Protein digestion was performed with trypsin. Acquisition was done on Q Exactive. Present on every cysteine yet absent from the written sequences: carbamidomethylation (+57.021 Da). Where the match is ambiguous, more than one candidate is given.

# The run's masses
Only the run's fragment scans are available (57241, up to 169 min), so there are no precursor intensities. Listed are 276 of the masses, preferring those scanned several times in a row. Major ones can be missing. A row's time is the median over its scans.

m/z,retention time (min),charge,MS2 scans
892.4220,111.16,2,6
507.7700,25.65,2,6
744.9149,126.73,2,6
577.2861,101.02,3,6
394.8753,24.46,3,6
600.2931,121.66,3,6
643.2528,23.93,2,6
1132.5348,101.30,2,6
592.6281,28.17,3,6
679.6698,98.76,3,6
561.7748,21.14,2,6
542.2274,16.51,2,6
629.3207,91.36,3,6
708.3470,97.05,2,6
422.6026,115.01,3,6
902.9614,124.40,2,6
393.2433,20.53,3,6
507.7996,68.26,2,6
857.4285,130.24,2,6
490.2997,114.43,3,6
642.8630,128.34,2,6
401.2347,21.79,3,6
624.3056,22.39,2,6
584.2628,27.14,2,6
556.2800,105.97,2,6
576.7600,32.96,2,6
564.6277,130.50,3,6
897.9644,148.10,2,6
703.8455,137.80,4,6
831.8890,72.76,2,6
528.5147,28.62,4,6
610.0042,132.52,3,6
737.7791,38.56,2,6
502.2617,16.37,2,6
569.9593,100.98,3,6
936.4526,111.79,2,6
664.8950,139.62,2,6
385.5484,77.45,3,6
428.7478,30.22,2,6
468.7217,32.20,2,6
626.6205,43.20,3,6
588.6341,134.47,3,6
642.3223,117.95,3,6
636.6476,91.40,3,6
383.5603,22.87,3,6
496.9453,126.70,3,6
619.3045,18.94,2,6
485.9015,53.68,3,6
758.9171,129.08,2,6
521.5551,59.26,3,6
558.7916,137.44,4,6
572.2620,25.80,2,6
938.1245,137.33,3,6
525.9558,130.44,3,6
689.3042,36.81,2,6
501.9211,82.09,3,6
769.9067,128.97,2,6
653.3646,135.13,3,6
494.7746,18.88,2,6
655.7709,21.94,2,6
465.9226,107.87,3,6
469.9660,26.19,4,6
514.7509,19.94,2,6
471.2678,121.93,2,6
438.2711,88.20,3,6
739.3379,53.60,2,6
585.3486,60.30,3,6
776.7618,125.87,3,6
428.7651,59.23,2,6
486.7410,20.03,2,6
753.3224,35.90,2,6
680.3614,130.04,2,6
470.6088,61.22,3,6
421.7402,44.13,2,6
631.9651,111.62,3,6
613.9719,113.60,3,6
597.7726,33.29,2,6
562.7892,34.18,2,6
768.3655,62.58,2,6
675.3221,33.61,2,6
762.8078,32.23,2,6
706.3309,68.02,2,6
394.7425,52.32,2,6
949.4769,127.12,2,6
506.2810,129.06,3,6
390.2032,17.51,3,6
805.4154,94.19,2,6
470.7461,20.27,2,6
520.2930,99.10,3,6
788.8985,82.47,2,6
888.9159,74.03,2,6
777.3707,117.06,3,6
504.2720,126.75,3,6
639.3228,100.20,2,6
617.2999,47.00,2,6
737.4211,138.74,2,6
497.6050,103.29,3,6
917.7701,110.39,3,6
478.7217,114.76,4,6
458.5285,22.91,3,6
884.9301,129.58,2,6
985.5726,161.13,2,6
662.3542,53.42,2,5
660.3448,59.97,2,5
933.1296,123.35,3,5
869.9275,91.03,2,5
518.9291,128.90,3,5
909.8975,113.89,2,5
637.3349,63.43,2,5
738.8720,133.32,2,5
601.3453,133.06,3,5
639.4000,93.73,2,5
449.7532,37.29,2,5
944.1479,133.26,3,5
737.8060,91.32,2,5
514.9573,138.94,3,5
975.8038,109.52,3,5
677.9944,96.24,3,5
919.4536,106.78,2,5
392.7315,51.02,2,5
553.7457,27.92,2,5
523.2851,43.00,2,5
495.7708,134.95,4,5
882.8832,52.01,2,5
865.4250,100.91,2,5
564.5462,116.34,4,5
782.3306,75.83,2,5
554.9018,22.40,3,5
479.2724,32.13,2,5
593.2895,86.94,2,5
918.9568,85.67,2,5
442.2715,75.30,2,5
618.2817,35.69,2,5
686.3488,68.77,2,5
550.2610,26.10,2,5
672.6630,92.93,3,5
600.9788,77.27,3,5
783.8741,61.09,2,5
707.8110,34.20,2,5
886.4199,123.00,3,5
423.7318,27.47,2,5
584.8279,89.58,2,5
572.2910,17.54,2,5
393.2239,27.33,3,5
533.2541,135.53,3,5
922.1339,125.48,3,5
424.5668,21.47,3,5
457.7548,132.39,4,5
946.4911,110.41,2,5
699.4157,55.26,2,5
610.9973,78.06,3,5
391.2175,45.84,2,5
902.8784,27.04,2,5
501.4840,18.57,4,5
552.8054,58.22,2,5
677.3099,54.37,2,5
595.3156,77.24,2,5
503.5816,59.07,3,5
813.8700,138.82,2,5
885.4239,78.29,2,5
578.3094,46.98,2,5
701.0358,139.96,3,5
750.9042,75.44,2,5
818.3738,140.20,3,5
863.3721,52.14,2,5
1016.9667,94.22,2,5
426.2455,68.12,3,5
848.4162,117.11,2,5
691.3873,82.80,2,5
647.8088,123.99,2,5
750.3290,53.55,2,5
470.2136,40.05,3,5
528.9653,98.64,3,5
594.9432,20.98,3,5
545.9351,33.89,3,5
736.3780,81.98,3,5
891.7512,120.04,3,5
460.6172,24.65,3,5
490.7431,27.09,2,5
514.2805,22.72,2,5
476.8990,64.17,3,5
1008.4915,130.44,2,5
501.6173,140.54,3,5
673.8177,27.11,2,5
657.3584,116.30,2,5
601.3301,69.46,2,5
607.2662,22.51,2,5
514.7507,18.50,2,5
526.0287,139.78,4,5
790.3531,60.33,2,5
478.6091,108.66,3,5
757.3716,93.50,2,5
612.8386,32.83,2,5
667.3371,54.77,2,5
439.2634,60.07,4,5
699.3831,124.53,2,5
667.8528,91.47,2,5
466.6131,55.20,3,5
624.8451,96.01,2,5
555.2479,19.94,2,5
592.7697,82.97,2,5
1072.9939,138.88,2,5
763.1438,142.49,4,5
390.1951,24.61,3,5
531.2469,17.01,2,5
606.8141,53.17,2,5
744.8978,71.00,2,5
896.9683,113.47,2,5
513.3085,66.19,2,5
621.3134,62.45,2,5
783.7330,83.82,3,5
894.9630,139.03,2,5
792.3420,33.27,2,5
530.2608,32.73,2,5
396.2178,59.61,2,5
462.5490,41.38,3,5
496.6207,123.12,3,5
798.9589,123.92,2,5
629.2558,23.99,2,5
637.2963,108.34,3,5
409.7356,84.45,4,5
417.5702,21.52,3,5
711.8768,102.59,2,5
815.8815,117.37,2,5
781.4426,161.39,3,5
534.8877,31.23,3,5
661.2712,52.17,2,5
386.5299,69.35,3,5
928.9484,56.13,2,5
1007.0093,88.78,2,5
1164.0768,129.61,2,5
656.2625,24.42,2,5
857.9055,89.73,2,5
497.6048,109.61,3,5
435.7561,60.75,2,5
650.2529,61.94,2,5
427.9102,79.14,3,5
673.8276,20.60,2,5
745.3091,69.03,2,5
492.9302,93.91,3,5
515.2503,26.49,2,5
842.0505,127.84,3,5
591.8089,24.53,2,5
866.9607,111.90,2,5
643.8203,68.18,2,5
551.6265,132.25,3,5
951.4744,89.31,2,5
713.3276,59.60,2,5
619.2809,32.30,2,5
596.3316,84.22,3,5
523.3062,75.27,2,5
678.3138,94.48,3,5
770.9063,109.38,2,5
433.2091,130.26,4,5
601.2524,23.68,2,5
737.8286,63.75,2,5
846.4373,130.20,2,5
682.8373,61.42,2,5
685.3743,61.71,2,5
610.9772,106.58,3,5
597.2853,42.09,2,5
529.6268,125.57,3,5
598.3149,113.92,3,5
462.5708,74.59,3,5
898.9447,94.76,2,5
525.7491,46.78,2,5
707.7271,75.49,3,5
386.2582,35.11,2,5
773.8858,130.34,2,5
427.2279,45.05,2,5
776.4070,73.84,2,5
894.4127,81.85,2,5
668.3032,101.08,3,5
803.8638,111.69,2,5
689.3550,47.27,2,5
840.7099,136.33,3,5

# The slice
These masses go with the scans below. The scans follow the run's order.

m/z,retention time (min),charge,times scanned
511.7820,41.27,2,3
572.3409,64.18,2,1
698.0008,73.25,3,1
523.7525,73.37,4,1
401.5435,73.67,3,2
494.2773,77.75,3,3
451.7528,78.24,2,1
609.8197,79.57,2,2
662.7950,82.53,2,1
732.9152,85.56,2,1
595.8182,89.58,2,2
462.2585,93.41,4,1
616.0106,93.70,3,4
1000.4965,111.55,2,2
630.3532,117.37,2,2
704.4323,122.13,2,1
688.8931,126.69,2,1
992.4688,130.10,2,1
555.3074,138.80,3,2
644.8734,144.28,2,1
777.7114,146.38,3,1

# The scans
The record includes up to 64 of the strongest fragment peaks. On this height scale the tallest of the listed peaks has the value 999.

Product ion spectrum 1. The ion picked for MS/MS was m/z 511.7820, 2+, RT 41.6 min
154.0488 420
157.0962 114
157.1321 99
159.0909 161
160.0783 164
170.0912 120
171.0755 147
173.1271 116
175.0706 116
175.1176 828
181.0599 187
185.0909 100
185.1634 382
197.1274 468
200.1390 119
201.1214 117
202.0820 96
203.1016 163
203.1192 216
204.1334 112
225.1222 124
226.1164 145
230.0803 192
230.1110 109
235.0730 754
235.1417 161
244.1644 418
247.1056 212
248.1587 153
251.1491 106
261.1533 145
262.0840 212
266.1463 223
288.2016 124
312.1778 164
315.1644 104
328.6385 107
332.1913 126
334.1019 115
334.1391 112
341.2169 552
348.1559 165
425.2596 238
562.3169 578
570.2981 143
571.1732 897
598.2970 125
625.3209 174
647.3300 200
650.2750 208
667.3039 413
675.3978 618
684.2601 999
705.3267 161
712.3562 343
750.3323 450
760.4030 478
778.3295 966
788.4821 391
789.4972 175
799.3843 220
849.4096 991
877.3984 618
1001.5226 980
Ions assigned:
171.0755  b2-CH4SO
175.1176  y1
235.0730  b2
312.1778  y2
348.1559  b3
425.2596  y3
562.3169  y4
598.2970  b5
675.3978  y5
788.4821  y6
Proposed sequence: SM(+15.99)ILHLHR [0.99]

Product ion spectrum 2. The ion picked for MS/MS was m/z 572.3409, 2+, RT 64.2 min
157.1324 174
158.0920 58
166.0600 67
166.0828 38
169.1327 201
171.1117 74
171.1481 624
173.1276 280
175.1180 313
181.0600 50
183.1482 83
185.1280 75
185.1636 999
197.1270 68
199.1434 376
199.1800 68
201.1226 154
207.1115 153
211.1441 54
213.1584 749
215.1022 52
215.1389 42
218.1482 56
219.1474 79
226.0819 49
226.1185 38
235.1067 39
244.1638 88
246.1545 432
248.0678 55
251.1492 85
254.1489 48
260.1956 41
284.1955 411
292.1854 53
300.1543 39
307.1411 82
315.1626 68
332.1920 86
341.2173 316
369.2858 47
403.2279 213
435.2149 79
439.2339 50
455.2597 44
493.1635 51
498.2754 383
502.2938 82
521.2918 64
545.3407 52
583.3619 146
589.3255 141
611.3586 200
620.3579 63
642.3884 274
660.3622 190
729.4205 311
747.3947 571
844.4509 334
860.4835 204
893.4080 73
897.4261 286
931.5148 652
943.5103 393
Ions assigned:
157.1324  internal-AL-CO
171.1117  internal-VA
185.1280  internal-AL
185.1636  a2
201.1226  y2-NH3
213.1584  b2
218.1482  y2
284.1955  b3
315.1626  y3-NH3
332.1920  y3
403.2279  y4
502.2938  y5
589.3255  y6
660.3622  y7
747.3947  y8
860.4835  y9
931.5148  y10
Proposed sequence: IVALSASVANAK [0.99]

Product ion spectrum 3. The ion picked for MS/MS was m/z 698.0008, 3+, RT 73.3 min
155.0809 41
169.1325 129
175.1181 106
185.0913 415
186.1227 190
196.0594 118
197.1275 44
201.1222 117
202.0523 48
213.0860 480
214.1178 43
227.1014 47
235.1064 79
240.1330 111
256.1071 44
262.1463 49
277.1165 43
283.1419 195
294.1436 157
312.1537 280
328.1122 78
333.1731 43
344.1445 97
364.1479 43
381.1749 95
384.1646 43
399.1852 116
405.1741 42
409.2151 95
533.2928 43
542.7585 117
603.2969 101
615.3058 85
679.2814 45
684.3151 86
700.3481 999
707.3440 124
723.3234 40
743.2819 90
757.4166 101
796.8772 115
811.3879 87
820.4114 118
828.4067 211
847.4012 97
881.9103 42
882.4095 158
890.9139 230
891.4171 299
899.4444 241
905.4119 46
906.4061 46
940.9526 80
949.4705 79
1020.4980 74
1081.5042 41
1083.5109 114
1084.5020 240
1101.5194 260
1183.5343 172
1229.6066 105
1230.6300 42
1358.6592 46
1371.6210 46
Ions assigned:
175.1181  y1
262.1463  y2
364.1479  internal-SFE
409.2151  y3
603.2969  y5
700.3481  y6
811.3879  y7-NH3
828.4067  y7
882.4095  y8-NH3
899.4444  y8
Proposed sequence: N(+0.98)AVETSFEKWAQPGHFSR [0.90]

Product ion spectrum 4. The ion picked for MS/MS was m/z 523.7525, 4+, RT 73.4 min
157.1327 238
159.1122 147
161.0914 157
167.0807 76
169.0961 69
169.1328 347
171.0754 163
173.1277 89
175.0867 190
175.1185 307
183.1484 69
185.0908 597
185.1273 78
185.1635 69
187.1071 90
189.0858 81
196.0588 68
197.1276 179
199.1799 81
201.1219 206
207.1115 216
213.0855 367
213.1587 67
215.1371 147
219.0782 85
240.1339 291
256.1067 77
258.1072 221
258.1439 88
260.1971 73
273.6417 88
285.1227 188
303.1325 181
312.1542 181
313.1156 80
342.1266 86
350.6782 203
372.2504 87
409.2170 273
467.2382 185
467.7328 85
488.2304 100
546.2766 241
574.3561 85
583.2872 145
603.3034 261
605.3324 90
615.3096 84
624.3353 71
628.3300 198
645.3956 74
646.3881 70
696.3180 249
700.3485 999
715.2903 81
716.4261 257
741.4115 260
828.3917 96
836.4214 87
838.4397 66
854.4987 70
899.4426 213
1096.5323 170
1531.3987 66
The same neutral mass as scan 3, at another charge and at about the same time. The peaks in common include that scan's y1, y3, y5, y6 and y8.
Ions assigned:
175.1185  y1
258.1439  a3
273.6417  y4²⁺
350.6782  y6²⁺
409.2170  y3
546.2766  y4
603.3034  y5
700.3485  y6
899.4426  y8
Proposed sequence: N(+0.98)AVETSFEKWAQPGHFSR [0.85]

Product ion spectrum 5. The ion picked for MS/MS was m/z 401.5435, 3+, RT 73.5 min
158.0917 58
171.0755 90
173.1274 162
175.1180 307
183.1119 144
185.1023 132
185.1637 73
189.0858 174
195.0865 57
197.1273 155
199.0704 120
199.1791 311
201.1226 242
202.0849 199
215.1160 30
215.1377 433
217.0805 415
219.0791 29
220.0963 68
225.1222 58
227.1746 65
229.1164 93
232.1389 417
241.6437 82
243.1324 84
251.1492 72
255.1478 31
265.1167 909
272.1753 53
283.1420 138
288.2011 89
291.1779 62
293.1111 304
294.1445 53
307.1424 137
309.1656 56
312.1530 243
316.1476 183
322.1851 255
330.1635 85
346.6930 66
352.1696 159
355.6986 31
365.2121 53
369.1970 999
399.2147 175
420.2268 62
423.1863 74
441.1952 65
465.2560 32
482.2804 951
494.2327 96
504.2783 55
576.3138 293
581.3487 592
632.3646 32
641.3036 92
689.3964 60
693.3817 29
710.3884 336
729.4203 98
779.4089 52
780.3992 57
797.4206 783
Ions assigned:
158.0917  y1-NH3
173.1274  internal-LS-CO
175.1180  y1
183.1119  internal-LS-H2O
185.1023  y3²⁺
189.0858  internal-SE-CO
195.0865  internal-HG
199.0704  internal-SE-H2O
201.1226  internal-LS
215.1377  internal-EL-CO
217.0805  internal-SE
225.1222  internal-EL-H2O
229.1164  internal-EV
232.1389  y2
241.6437  y4²⁺
243.1324  internal-EL
251.1492  internal-IH
265.1167  a2
291.1779  y5²⁺
293.1111  b2
312.1530  internal-ELS-H2O
316.1476  internal-SEV
330.1635  internal-ELS
346.6930  y6-H2O²⁺
352.1696  y3-NH3
355.6986  y6²⁺
369.1970  y3
399.2147  y7²⁺
465.2560  y4-NH3
482.2804  y4
581.3487  y5
710.3884  y6
779.4089  y7-H2O
780.3992  y7-NH3
797.4206  y7
Proposed sequence: YELSEVIHGR [0.99]

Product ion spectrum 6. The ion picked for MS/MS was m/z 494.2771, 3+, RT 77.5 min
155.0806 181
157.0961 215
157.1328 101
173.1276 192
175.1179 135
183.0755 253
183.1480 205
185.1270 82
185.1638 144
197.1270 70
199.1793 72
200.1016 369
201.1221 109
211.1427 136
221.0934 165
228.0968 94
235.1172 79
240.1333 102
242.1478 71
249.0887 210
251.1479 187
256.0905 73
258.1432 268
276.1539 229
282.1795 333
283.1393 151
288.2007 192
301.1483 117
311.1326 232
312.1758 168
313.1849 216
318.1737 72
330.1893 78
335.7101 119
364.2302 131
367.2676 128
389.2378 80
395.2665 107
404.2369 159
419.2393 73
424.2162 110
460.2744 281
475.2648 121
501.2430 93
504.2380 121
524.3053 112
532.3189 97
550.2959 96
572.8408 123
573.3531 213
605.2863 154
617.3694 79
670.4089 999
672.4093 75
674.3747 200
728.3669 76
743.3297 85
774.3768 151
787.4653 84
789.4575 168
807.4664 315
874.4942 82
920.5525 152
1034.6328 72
Ions assigned:
221.0934  a2
249.0887  b2
258.1432  y2-H2O
276.1539  y2
282.1795  internal-PIA
283.1393  internal-TAQ-H2O
301.1483  internal-TAQ
313.1849  internal-AQL
335.7101  y6²⁺
364.2302  internal-LIH
389.2378  y3
404.2369  y7²⁺
419.2393  internal-HPIA
460.2744  y4
524.3053  internal-PIAIE
572.8408  y10-NH3²⁺
573.3531  y5
670.4089  y6
789.4575  y7-H2O
807.4664  y7
920.5525  y8
Proposed sequence: M(+15.99)TAQLIHPIAIEK [0.99]

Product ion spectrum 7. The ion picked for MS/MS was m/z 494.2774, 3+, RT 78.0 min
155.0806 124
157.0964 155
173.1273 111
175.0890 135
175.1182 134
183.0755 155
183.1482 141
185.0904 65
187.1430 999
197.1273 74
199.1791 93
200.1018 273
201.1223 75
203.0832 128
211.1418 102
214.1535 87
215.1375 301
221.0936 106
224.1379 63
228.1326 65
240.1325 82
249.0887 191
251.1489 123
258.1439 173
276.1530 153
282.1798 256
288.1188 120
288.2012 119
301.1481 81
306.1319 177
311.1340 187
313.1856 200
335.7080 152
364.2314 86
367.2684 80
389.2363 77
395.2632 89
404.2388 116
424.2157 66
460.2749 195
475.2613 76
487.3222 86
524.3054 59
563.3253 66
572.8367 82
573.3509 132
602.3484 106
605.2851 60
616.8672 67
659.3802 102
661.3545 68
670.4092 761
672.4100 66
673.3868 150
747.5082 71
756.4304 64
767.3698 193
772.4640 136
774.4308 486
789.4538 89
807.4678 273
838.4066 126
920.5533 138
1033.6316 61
The same precursor as scan 6. The peaks in common include that scan's y3, y4, y5, y6, y6²⁺, y7, y7²⁺ and y8.
Ions assigned:
185.0904  b2-CH4SO
221.0936  a2
249.0887  b2
258.1439  y2-H2O
276.1530  y2
282.1798  internal-PIA
301.1481  internal-TAQ
313.1856  internal-AQL
335.7080  y6²⁺
364.2314  internal-LIH
389.2363  y3
395.2632  internal-PIAI
404.2388  y7²⁺
460.2749  y4
524.3054  internal-PIAIE
572.8367  y10-NH3²⁺
573.3509  y5
616.8672  y11²⁺
670.4092  y6
789.4538  y7-H2O
807.4678  y7
920.5533  y8
1033.6316  y9
Proposed sequence: M(+15.99)TAQLIHPIAIEK [0.99]

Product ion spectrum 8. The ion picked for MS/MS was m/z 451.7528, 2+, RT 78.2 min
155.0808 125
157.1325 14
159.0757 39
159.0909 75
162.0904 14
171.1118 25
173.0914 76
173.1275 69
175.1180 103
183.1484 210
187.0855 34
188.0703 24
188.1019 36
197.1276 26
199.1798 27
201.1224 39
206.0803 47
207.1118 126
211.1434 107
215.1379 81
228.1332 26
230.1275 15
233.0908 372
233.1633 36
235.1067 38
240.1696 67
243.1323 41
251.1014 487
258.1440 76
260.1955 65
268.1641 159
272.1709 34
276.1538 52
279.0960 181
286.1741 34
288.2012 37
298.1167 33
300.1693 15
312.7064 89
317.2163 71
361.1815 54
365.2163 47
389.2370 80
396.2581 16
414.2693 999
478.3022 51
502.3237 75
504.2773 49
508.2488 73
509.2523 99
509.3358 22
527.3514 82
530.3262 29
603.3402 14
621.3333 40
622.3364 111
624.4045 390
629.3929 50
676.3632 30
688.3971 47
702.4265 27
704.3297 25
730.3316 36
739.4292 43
Ions assigned:
155.0808  internal-PG
171.1118  internal-GI
183.1484  internal-PL-CO
211.1434  internal-PL
251.1014  a2
260.1955  y2
268.1641  internal-LPG
279.0960  b2
312.7064  y6²⁺
317.2163  y3
365.2163  internal-PLPG
396.2581  y4-H2O
414.2693  y4
478.3022  internal-PLPGI
527.3514  y5
624.4045  y6
739.4292  y7
Proposed sequence: YDPLPGIK [0.99]

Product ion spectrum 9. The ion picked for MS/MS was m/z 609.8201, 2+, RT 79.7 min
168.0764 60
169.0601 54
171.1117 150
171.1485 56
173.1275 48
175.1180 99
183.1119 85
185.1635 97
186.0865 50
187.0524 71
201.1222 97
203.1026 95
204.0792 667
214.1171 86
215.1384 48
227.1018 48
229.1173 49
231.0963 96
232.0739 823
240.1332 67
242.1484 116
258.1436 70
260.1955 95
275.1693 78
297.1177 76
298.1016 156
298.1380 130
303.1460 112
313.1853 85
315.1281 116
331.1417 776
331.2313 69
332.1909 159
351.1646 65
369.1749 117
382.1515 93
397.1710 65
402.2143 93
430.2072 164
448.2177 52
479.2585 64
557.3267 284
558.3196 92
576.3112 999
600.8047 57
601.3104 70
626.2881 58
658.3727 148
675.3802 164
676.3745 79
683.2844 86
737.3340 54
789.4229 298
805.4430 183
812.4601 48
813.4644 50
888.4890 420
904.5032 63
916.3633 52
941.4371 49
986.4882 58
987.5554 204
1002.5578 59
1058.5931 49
Ions assigned:
171.1117  internal-AV
186.0865  internal-GGA
201.1222  y2-NH3
204.0792  a2
214.1171  internal-VN
232.0739  b2
258.1436  y3-NH3
275.1693  y3
303.1460  a3
313.1853  internal-VVN
331.1417  b3
332.1909  y4
402.2143  a4
430.2072  b4
479.2585  y5
576.3112  y6
600.8047  parent-H2O²⁺
601.3104  parent-H2O²⁺ 13C
626.2881  b6-NH3
675.3802  y7
789.4229  y8
888.4890  y9
987.5554  y10
1058.5931  y11
Proposed sequence: CAVVNVPFGGAK [0.99]

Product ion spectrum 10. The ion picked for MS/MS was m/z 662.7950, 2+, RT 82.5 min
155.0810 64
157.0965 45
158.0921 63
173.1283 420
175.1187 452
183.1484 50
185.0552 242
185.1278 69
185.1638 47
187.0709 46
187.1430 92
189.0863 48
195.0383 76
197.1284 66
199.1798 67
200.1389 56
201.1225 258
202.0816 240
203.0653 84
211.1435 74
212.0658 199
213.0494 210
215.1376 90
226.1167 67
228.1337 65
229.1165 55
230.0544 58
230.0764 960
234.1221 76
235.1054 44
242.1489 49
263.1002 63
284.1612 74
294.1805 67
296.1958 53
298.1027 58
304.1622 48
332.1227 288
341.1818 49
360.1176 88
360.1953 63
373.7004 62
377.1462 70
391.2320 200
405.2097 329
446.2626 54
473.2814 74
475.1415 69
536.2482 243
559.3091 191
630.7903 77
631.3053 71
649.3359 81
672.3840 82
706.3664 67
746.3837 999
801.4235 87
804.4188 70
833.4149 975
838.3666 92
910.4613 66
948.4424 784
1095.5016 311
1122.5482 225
Ions assigned:
158.0921  y1-NH3
175.1187  y1
183.1484  internal-PL-CO
185.0552  internal-DS-H2O
202.0816  a2
203.0653  internal-DS
211.1435  internal-PL
212.0658  b2-H2O
213.0494  b2-NH3
230.0764  b2
235.1054  internal-FD-CO
263.1002  internal-FD
304.1622  y2
360.1176  b3-NH3
373.7004  y6²⁺
377.1462  b3
405.2097  y3
475.1415  b4-NH3
536.2482  y4
649.3359  y5
746.3837  y6
833.4149  y7
948.4424  y8
1095.5016  y9
Proposed sequence: DNFDSPLMTER [0.99]

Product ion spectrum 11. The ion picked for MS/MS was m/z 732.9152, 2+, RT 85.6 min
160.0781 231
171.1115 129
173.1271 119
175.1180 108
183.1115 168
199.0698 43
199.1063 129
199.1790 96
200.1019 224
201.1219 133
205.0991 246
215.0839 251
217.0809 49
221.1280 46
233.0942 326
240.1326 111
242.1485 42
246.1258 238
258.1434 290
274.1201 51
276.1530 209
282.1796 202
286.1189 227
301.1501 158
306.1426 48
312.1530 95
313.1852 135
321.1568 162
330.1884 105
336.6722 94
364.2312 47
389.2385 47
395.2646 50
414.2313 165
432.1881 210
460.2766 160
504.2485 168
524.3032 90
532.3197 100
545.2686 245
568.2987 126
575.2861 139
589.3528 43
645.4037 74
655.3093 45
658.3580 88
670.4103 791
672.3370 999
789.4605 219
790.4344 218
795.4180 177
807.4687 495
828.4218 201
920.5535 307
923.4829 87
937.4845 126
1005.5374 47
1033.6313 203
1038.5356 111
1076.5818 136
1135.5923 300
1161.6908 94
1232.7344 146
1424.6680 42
Against scan 6, the neutral mass is about 15.99 Da lighter. The peaks in common include scan 6's y2, y3, y4, y6, y7 and y8. Moved by the same mass: that scan's b2 to 233.0942.
Ions assigned:
200.1019  internal-AQ
205.0991  a2
215.0839  b2-H2O
233.0942  b2
242.1485  internal-QL
258.1434  y2-H2O
276.1530  y2
282.1796  internal-PIA
286.1189  b3-H2O
301.1501  internal-TAQ
313.1852  internal-AQL
364.2312  internal-LIH
389.2385  y3
395.2646  internal-PIAI
414.2313  internal-TAQL
432.1881  b4
460.2766  y4
524.3032  internal-PIAIE
545.2686  b5
658.3580  b6
670.4103  y6
789.4605  y7-H2O
790.4344  y7-NH3
795.4180  b7
807.4687  y7
920.5535  y8
1005.5374  b9
1033.6313  y9
1076.5818  b10
1161.6908  y10
1232.7344  y11
Proposed sequence: MTAQLIHPIAIEK [0.99]

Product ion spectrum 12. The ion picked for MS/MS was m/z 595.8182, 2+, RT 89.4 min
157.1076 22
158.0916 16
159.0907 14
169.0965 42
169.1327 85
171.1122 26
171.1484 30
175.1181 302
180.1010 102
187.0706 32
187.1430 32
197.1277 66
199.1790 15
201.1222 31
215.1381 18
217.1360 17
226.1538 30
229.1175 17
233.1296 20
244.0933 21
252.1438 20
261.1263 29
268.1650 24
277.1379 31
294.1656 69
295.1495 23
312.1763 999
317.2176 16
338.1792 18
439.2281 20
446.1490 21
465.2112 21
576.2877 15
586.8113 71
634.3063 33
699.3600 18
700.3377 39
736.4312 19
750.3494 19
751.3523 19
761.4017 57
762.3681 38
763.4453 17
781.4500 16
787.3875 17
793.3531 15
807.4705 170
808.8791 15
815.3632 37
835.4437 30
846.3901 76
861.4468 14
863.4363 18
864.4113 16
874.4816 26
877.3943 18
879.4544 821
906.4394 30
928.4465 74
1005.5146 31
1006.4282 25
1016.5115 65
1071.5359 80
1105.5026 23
Ions assigned: none
Proposed sequence: none found

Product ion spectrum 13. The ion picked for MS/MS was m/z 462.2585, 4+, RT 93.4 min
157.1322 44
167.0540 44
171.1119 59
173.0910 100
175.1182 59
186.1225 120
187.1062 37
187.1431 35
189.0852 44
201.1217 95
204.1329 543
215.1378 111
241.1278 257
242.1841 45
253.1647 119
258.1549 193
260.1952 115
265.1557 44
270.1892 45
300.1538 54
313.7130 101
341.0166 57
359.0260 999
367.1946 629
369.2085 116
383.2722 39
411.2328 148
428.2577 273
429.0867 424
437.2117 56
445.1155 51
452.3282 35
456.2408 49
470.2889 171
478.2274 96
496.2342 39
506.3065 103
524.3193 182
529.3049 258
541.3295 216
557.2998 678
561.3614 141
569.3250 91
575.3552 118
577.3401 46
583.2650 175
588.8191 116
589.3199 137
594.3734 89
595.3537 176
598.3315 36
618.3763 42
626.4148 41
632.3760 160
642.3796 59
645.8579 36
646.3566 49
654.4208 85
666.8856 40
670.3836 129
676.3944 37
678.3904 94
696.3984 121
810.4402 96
Ions assigned:
171.1119  internal-LG
186.1225  b3²⁺
187.1062  y2-NH3
204.1329  y2
241.1278  b2-NH3
258.1549  b2
270.1892  internal-RL
300.1538  internal-LGE
367.1946  y3
383.2722  internal-LLR
411.2328  b4-NH3
428.2577  b4
470.2889  b8²⁺
478.2274  y4-H2O
496.2342  y4
529.3049  a5
557.2998  b5
575.3552  b10²⁺
583.2650  y5
588.8191  y10²⁺
589.3199  y10²⁺ 13C
632.3760  b11²⁺
666.8856  b12-H2O²⁺
670.3836  b6
Proposed sequence: TRLGELLRPLNSEYGK [0.99]

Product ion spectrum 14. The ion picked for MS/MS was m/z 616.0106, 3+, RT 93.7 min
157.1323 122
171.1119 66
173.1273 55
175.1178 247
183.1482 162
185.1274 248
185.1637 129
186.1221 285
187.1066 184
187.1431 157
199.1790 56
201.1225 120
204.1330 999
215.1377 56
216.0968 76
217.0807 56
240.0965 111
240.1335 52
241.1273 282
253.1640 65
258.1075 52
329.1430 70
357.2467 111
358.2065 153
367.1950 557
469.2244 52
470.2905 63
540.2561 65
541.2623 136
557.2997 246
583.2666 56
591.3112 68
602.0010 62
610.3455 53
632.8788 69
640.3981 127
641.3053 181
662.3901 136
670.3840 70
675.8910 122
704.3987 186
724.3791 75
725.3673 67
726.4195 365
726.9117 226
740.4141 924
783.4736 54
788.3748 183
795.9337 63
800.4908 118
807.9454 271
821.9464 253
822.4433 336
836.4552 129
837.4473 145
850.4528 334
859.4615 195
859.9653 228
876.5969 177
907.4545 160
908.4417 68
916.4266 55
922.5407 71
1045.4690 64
Same neutral mass as scan 13, at another charge and at about the same time. Shared peaks include scan 13's b3²⁺, b5, b6, b8²⁺, y2, y3 and y5.
Ions assigned:
171.1119  internal-LG
186.1221  b3²⁺
187.1066  y2-NH3
204.1330  y2
217.0807  internal-SE
241.1273  b2-NH3
367.1950  y3
470.2905  b8²⁺
541.2623  internal-PLNSE
557.2997  b5
583.2666  y5
670.3840  b6
675.8910  b12²⁺
740.4141  b13²⁺
783.4736  b7
821.9464  b14²⁺
822.4433  b14²⁺ 13C
850.4528  b15²⁺
907.4545  y8
922.5407  b8-NH3
Proposed sequence: TRLGELLRPLNSEYGK [0.99]

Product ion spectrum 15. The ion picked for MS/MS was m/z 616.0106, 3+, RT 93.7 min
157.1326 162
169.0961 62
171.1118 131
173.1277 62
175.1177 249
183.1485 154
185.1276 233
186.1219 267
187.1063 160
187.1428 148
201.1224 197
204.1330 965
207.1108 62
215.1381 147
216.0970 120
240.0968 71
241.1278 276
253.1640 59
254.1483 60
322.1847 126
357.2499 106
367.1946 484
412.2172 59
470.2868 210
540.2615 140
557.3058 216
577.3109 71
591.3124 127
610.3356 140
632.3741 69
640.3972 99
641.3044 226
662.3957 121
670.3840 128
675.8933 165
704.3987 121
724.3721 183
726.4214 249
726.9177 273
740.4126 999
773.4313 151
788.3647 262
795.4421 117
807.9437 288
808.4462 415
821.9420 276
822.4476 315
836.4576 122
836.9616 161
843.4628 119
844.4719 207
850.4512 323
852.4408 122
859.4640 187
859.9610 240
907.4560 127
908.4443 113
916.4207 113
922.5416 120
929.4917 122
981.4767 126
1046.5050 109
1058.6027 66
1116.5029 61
Same precursor as scan 14 and at about the same time. The peaks in common include scan 14's b8²⁺, b12²⁺, b13²⁺, b14²⁺, b15²⁺, y2, y3 and y8.
Ions assigned:
171.1118  internal-LG
186.1219  b3²⁺
187.1063  y2-NH3
204.1330  y2
241.1278  b2-NH3
367.1946  y3
412.2172  internal-PLNS
470.2868  b8²⁺
557.3058  b5
610.3356  parent-NH3³⁺
632.3741  b11²⁺
670.3840  b6
675.8933  b12²⁺
740.4126  b13²⁺
821.9420  b14²⁺
822.4476  b14²⁺ 13C
850.4512  b15²⁺
907.4560  y8
922.5416  b8-NH3
1046.5050  y9-NH3
Proposed sequence: TRLGELLRPLNSEYGK [0.99]

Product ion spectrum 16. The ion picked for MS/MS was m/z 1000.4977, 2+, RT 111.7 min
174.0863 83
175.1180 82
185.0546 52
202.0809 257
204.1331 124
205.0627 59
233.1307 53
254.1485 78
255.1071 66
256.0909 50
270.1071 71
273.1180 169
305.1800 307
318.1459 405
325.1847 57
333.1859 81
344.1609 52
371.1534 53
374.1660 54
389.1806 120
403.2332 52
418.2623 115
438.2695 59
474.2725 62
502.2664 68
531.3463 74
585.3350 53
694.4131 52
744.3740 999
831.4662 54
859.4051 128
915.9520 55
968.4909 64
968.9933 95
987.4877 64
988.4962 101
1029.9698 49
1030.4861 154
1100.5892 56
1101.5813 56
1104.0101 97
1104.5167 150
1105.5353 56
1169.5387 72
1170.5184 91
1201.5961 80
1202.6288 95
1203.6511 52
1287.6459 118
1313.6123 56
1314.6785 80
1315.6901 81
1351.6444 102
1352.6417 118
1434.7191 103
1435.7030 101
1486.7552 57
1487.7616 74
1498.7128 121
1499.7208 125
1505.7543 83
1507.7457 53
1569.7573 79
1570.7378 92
Ions assigned:
204.1331  y2
305.1800  y3
418.2623  y4
531.3463  y5
694.4131  y6
831.4662  y7
1287.6459  y12-CH4SO
1351.6444  y12
1352.6417  y12 13C
1434.7191  y13-CH4SO
1498.7128  y13
1499.7208  y13 13C
1505.7543  y14-CH4SO
1569.7573  y14
Proposed sequence: LAMIAFGGMM(+15.99)QHYLLTGK as its M+2 isotope [0.45]; LAMIAFGGM(+15.99)MQHYLLTGK as its M+2 isotope [0.40]

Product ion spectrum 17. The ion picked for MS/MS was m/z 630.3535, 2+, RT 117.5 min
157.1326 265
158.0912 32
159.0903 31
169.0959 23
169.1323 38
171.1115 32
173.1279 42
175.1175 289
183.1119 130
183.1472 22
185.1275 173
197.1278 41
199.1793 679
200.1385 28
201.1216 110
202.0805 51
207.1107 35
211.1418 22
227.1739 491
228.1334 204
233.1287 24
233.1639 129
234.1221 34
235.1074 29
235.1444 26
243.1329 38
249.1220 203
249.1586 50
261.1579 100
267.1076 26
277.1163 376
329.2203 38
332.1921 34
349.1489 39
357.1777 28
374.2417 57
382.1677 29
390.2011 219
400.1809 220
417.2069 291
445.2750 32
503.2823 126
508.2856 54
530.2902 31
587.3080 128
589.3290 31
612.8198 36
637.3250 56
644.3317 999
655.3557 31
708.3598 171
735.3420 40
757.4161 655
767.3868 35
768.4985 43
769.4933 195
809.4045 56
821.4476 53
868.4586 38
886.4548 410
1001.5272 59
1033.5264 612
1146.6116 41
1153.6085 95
Ions assigned:
158.0912  y1-NH3
171.1115  internal-LG
175.1175  y1
199.1793  a2
227.1739  b2
228.1334  internal-LGG
233.1639  internal-LF-CO
243.1329  internal-EL
249.1220  internal-FE-CO
261.1579  internal-LF
277.1163  internal-FE
357.1777  internal-ELGG
374.2417  b3
390.2011  internal-LFE
400.1809  y3-NH3
417.2069  y3
503.2823  b4
530.2902  y4
587.3080  y5
644.3317  y6
757.4161  y7
886.4548  y8
1033.5264  y9
1146.6116  y10
Proposed sequence: LLFELGGIP(+15.99)ER [0.75]

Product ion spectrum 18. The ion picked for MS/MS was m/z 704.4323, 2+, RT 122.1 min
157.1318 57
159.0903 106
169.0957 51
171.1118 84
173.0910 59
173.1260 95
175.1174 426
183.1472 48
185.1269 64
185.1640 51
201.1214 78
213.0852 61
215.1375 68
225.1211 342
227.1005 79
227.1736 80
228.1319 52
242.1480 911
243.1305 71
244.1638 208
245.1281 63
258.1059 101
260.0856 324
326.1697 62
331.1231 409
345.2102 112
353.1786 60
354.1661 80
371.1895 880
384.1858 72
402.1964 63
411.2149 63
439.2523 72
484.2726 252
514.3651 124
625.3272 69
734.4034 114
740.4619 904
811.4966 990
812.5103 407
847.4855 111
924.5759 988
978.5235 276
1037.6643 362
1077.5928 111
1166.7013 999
Ions assigned:
157.1318  internal-LA-CO
169.0957  internal-AP
175.1174  y1
185.1269  internal-LA
215.1375  internal-EI-CO
225.1211  b2-NH3
227.1005  internal-PE
227.1736  internal-IL
242.1480  b2
243.1305  internal-EI
258.1059  internal-QE
353.1786  b3-H2O
354.1661  b3-NH3
371.1895  b3
484.2726  b4
514.3651  y4
740.4619  y6
811.4966  y7
924.5759  y8
1037.6643  y9
1166.7013  y10
Proposed sequence: LQEILAPEIIIR [0.99]

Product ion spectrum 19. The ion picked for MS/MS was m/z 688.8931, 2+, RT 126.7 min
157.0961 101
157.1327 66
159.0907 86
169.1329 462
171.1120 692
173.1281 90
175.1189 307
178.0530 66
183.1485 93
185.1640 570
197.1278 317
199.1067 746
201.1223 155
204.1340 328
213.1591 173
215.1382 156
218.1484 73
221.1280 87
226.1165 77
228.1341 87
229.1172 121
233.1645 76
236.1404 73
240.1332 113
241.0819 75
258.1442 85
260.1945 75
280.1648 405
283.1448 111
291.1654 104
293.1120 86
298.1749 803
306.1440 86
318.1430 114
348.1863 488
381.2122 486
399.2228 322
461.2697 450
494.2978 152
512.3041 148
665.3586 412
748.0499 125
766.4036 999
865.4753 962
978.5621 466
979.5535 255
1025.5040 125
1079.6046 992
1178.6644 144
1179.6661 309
Ions assigned:
169.1329  internal-PV-CO
171.1120  a2
173.1281  internal-VT-CO
185.1640  internal-IV-CO
197.1278  internal-PV
199.1067  b2
201.1223  internal-VT
204.1340  y2
213.1591  internal-IV
215.1382  internal-TI
240.1332  internal-VTG-H2O
258.1442  internal-VTG
280.1648  b3-H2O
291.1654  y3
298.1749  b3
306.1440  internal-TGF
348.1863  y4
381.2122  b4-H2O
399.2228  b4
461.2697  y5
494.2978  b5-H2O
512.3041  b5
665.3586  y7
766.4036  y8
865.4753  y9
978.5621  y10
1079.6046  y11
1178.6644  y12
Proposed sequence: TPVTIVTGFLGSGK [0.99]

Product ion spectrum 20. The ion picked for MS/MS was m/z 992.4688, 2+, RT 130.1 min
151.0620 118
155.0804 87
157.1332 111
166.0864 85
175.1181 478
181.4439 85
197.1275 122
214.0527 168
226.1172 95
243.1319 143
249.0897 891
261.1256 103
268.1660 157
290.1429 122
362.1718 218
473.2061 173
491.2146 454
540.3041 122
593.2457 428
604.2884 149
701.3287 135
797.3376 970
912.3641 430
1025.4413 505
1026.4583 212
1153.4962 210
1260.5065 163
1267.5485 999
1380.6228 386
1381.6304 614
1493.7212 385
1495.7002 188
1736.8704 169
Ions assigned: none
Proposed sequence: unknown

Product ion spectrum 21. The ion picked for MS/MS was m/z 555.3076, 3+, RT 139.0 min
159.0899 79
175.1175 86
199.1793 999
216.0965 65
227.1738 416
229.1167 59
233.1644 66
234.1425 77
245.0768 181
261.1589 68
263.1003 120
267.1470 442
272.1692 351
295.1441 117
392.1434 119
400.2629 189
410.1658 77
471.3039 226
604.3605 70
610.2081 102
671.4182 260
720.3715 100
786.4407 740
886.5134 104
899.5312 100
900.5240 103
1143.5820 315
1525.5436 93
Ions assigned:
175.1175  y1
199.1793  a2
227.1738  b2
229.1167  internal-LD
233.1644  internal-LF-CO
245.0768  internal-DE
261.1589  internal-LF
263.1003  internal-FD
267.1470  internal-FF-CO
295.1441  internal-FF
392.1434  internal-FDE
400.2629  y3
410.1658  internal-FFD
471.3039  y4
671.4182  y6
786.4407  y7
899.5312  y8
1143.5820  y10
Proposed sequence: ILFFDELDSLAPKR [0.99]

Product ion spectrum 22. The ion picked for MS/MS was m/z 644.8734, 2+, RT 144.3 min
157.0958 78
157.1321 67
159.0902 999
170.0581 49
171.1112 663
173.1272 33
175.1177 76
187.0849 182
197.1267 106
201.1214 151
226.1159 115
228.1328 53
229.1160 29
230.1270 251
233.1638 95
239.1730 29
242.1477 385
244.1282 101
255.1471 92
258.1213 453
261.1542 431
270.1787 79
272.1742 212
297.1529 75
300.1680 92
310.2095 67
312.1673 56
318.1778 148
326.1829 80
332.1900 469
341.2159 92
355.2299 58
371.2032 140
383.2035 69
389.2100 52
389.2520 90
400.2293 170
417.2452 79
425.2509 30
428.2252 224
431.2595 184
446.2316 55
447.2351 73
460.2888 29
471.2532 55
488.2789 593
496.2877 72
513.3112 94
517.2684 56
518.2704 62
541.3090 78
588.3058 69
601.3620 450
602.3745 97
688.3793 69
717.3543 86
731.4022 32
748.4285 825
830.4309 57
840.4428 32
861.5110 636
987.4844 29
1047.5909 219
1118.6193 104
Ions assigned:
157.0958  internal-GV
159.0902  imm(W)
171.1112  b2
228.1328  internal-GVA
230.1270  internal-AW-CO
242.1477  b3
244.1282  y2-NH3
258.1213  internal-AW
261.1542  y2
270.1787  internal-LGV
272.1742  internal-WL-CO
300.1680  internal-WL
318.1778  internal-FLG
332.1900  y3
341.2159  internal-LGVA
371.2032  internal-LAW
400.2293  a4
417.2452  internal-FLGV
428.2252  b4
431.2595  y4
447.2351  internal-WLF
471.2532  y5-NH3
488.2789  y5
513.3112  a5
518.2704  internal-AWLF
541.3090  b5
601.3620  y6
688.3793  b6
731.4022  y7-NH3
748.4285  y7
861.5110  y8
1047.5909  y9
1118.6193  y10
Proposed sequence: GLAWLFLGVANK [0.99]
Likely interfering peptide: VPISASDVAM(+15.99)LLEAAGVDR [z=3] - y1 175.1177, b2 197.1267, b3 310.2095, y3 389.2100, y4 446.2316, y5 517.2684, y6 588.3058, y8 830.4309, b9 840.4428

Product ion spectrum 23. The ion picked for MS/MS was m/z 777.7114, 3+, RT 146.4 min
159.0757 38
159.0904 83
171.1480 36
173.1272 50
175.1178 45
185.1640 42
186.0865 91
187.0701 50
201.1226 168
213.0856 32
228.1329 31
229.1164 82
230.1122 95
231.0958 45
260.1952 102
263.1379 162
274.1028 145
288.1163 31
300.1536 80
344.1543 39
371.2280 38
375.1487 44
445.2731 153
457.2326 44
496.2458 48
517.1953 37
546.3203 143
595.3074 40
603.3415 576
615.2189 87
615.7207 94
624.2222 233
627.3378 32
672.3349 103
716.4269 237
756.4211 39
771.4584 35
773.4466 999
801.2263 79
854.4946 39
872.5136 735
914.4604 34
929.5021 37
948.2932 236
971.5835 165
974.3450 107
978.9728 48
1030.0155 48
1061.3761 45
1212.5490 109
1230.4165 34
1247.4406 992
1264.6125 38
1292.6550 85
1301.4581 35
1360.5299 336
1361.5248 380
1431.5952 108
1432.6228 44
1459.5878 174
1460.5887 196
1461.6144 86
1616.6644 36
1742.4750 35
Ions assigned:
159.0757  internal-GT
186.0865  internal-GQ
187.0701  internal-GE
201.1226  internal-DL-CO
213.0856  internal-ET-H2O
228.1329  internal-GLG
229.1164  internal-DL
231.0958  internal-ET
260.1952  y2
274.1028  b3
288.1163  internal-GET
300.1536  internal-IAD
344.1543  internal-GTGQ
371.2280  y3-NH3
375.1487  b4
445.2731  y4
546.3203  y5
603.3415  y6
716.4269  y7
756.4211  y8-NH3
773.4466  y8
801.2263  b7
872.5136  y9
914.4604  y17²⁺
948.2932  b8
971.5835  y10
978.9728  y18²⁺
1061.3761  b9
1247.4406  b11
1360.5299  b12
1361.5248  b12 13C
1431.5952  a13
1459.5878  b13
1460.5887  b13 13C
Proposed sequence: SGETEDCFIADLVVGLGTGQIK with a sodium ion in place of a proton (+21.982 Da) (unlocalised) [0.90]

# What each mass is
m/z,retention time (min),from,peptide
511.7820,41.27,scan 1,SM(+15.99)ILHLHR
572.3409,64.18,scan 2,IVALSASVANAK
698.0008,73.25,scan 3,N(+0.98)AVETSFEKWAQPGHFSR
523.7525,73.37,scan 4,N(+0.98)AVETSFEKWAQPGHFSR
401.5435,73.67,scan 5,YELSEVIHGR
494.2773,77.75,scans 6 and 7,M(+15.99)TAQLIHPIAIEK
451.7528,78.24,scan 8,YDPLPGIK
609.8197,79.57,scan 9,CAVVNVPFGGAK
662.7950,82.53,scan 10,DNFDSPLMTER
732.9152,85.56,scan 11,MTAQLIHPIAIEK
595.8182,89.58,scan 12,no label
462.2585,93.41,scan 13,TRLGELLRPLNSEYGK
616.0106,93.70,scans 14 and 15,TRLGELLRPLNSEYGK
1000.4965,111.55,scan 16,LAMIAFGGMM(+15.99)QHYLLTGK as its M+2 isotope (site uncertain)
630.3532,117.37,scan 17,LLFELGGIP(+15.99)ER (uncertain)
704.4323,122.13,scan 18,LQEILAPEIIIR
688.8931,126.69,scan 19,TPVTIVTGFLGSGK
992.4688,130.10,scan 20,no label
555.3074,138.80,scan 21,ILFFDELDSLAPKR
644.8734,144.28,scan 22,GLAWLFLGVANK
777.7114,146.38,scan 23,SGETEDCFIADLVVGLGTGQIK with a sodium ion in place of a proton (+21.982 Da) (unlocalised)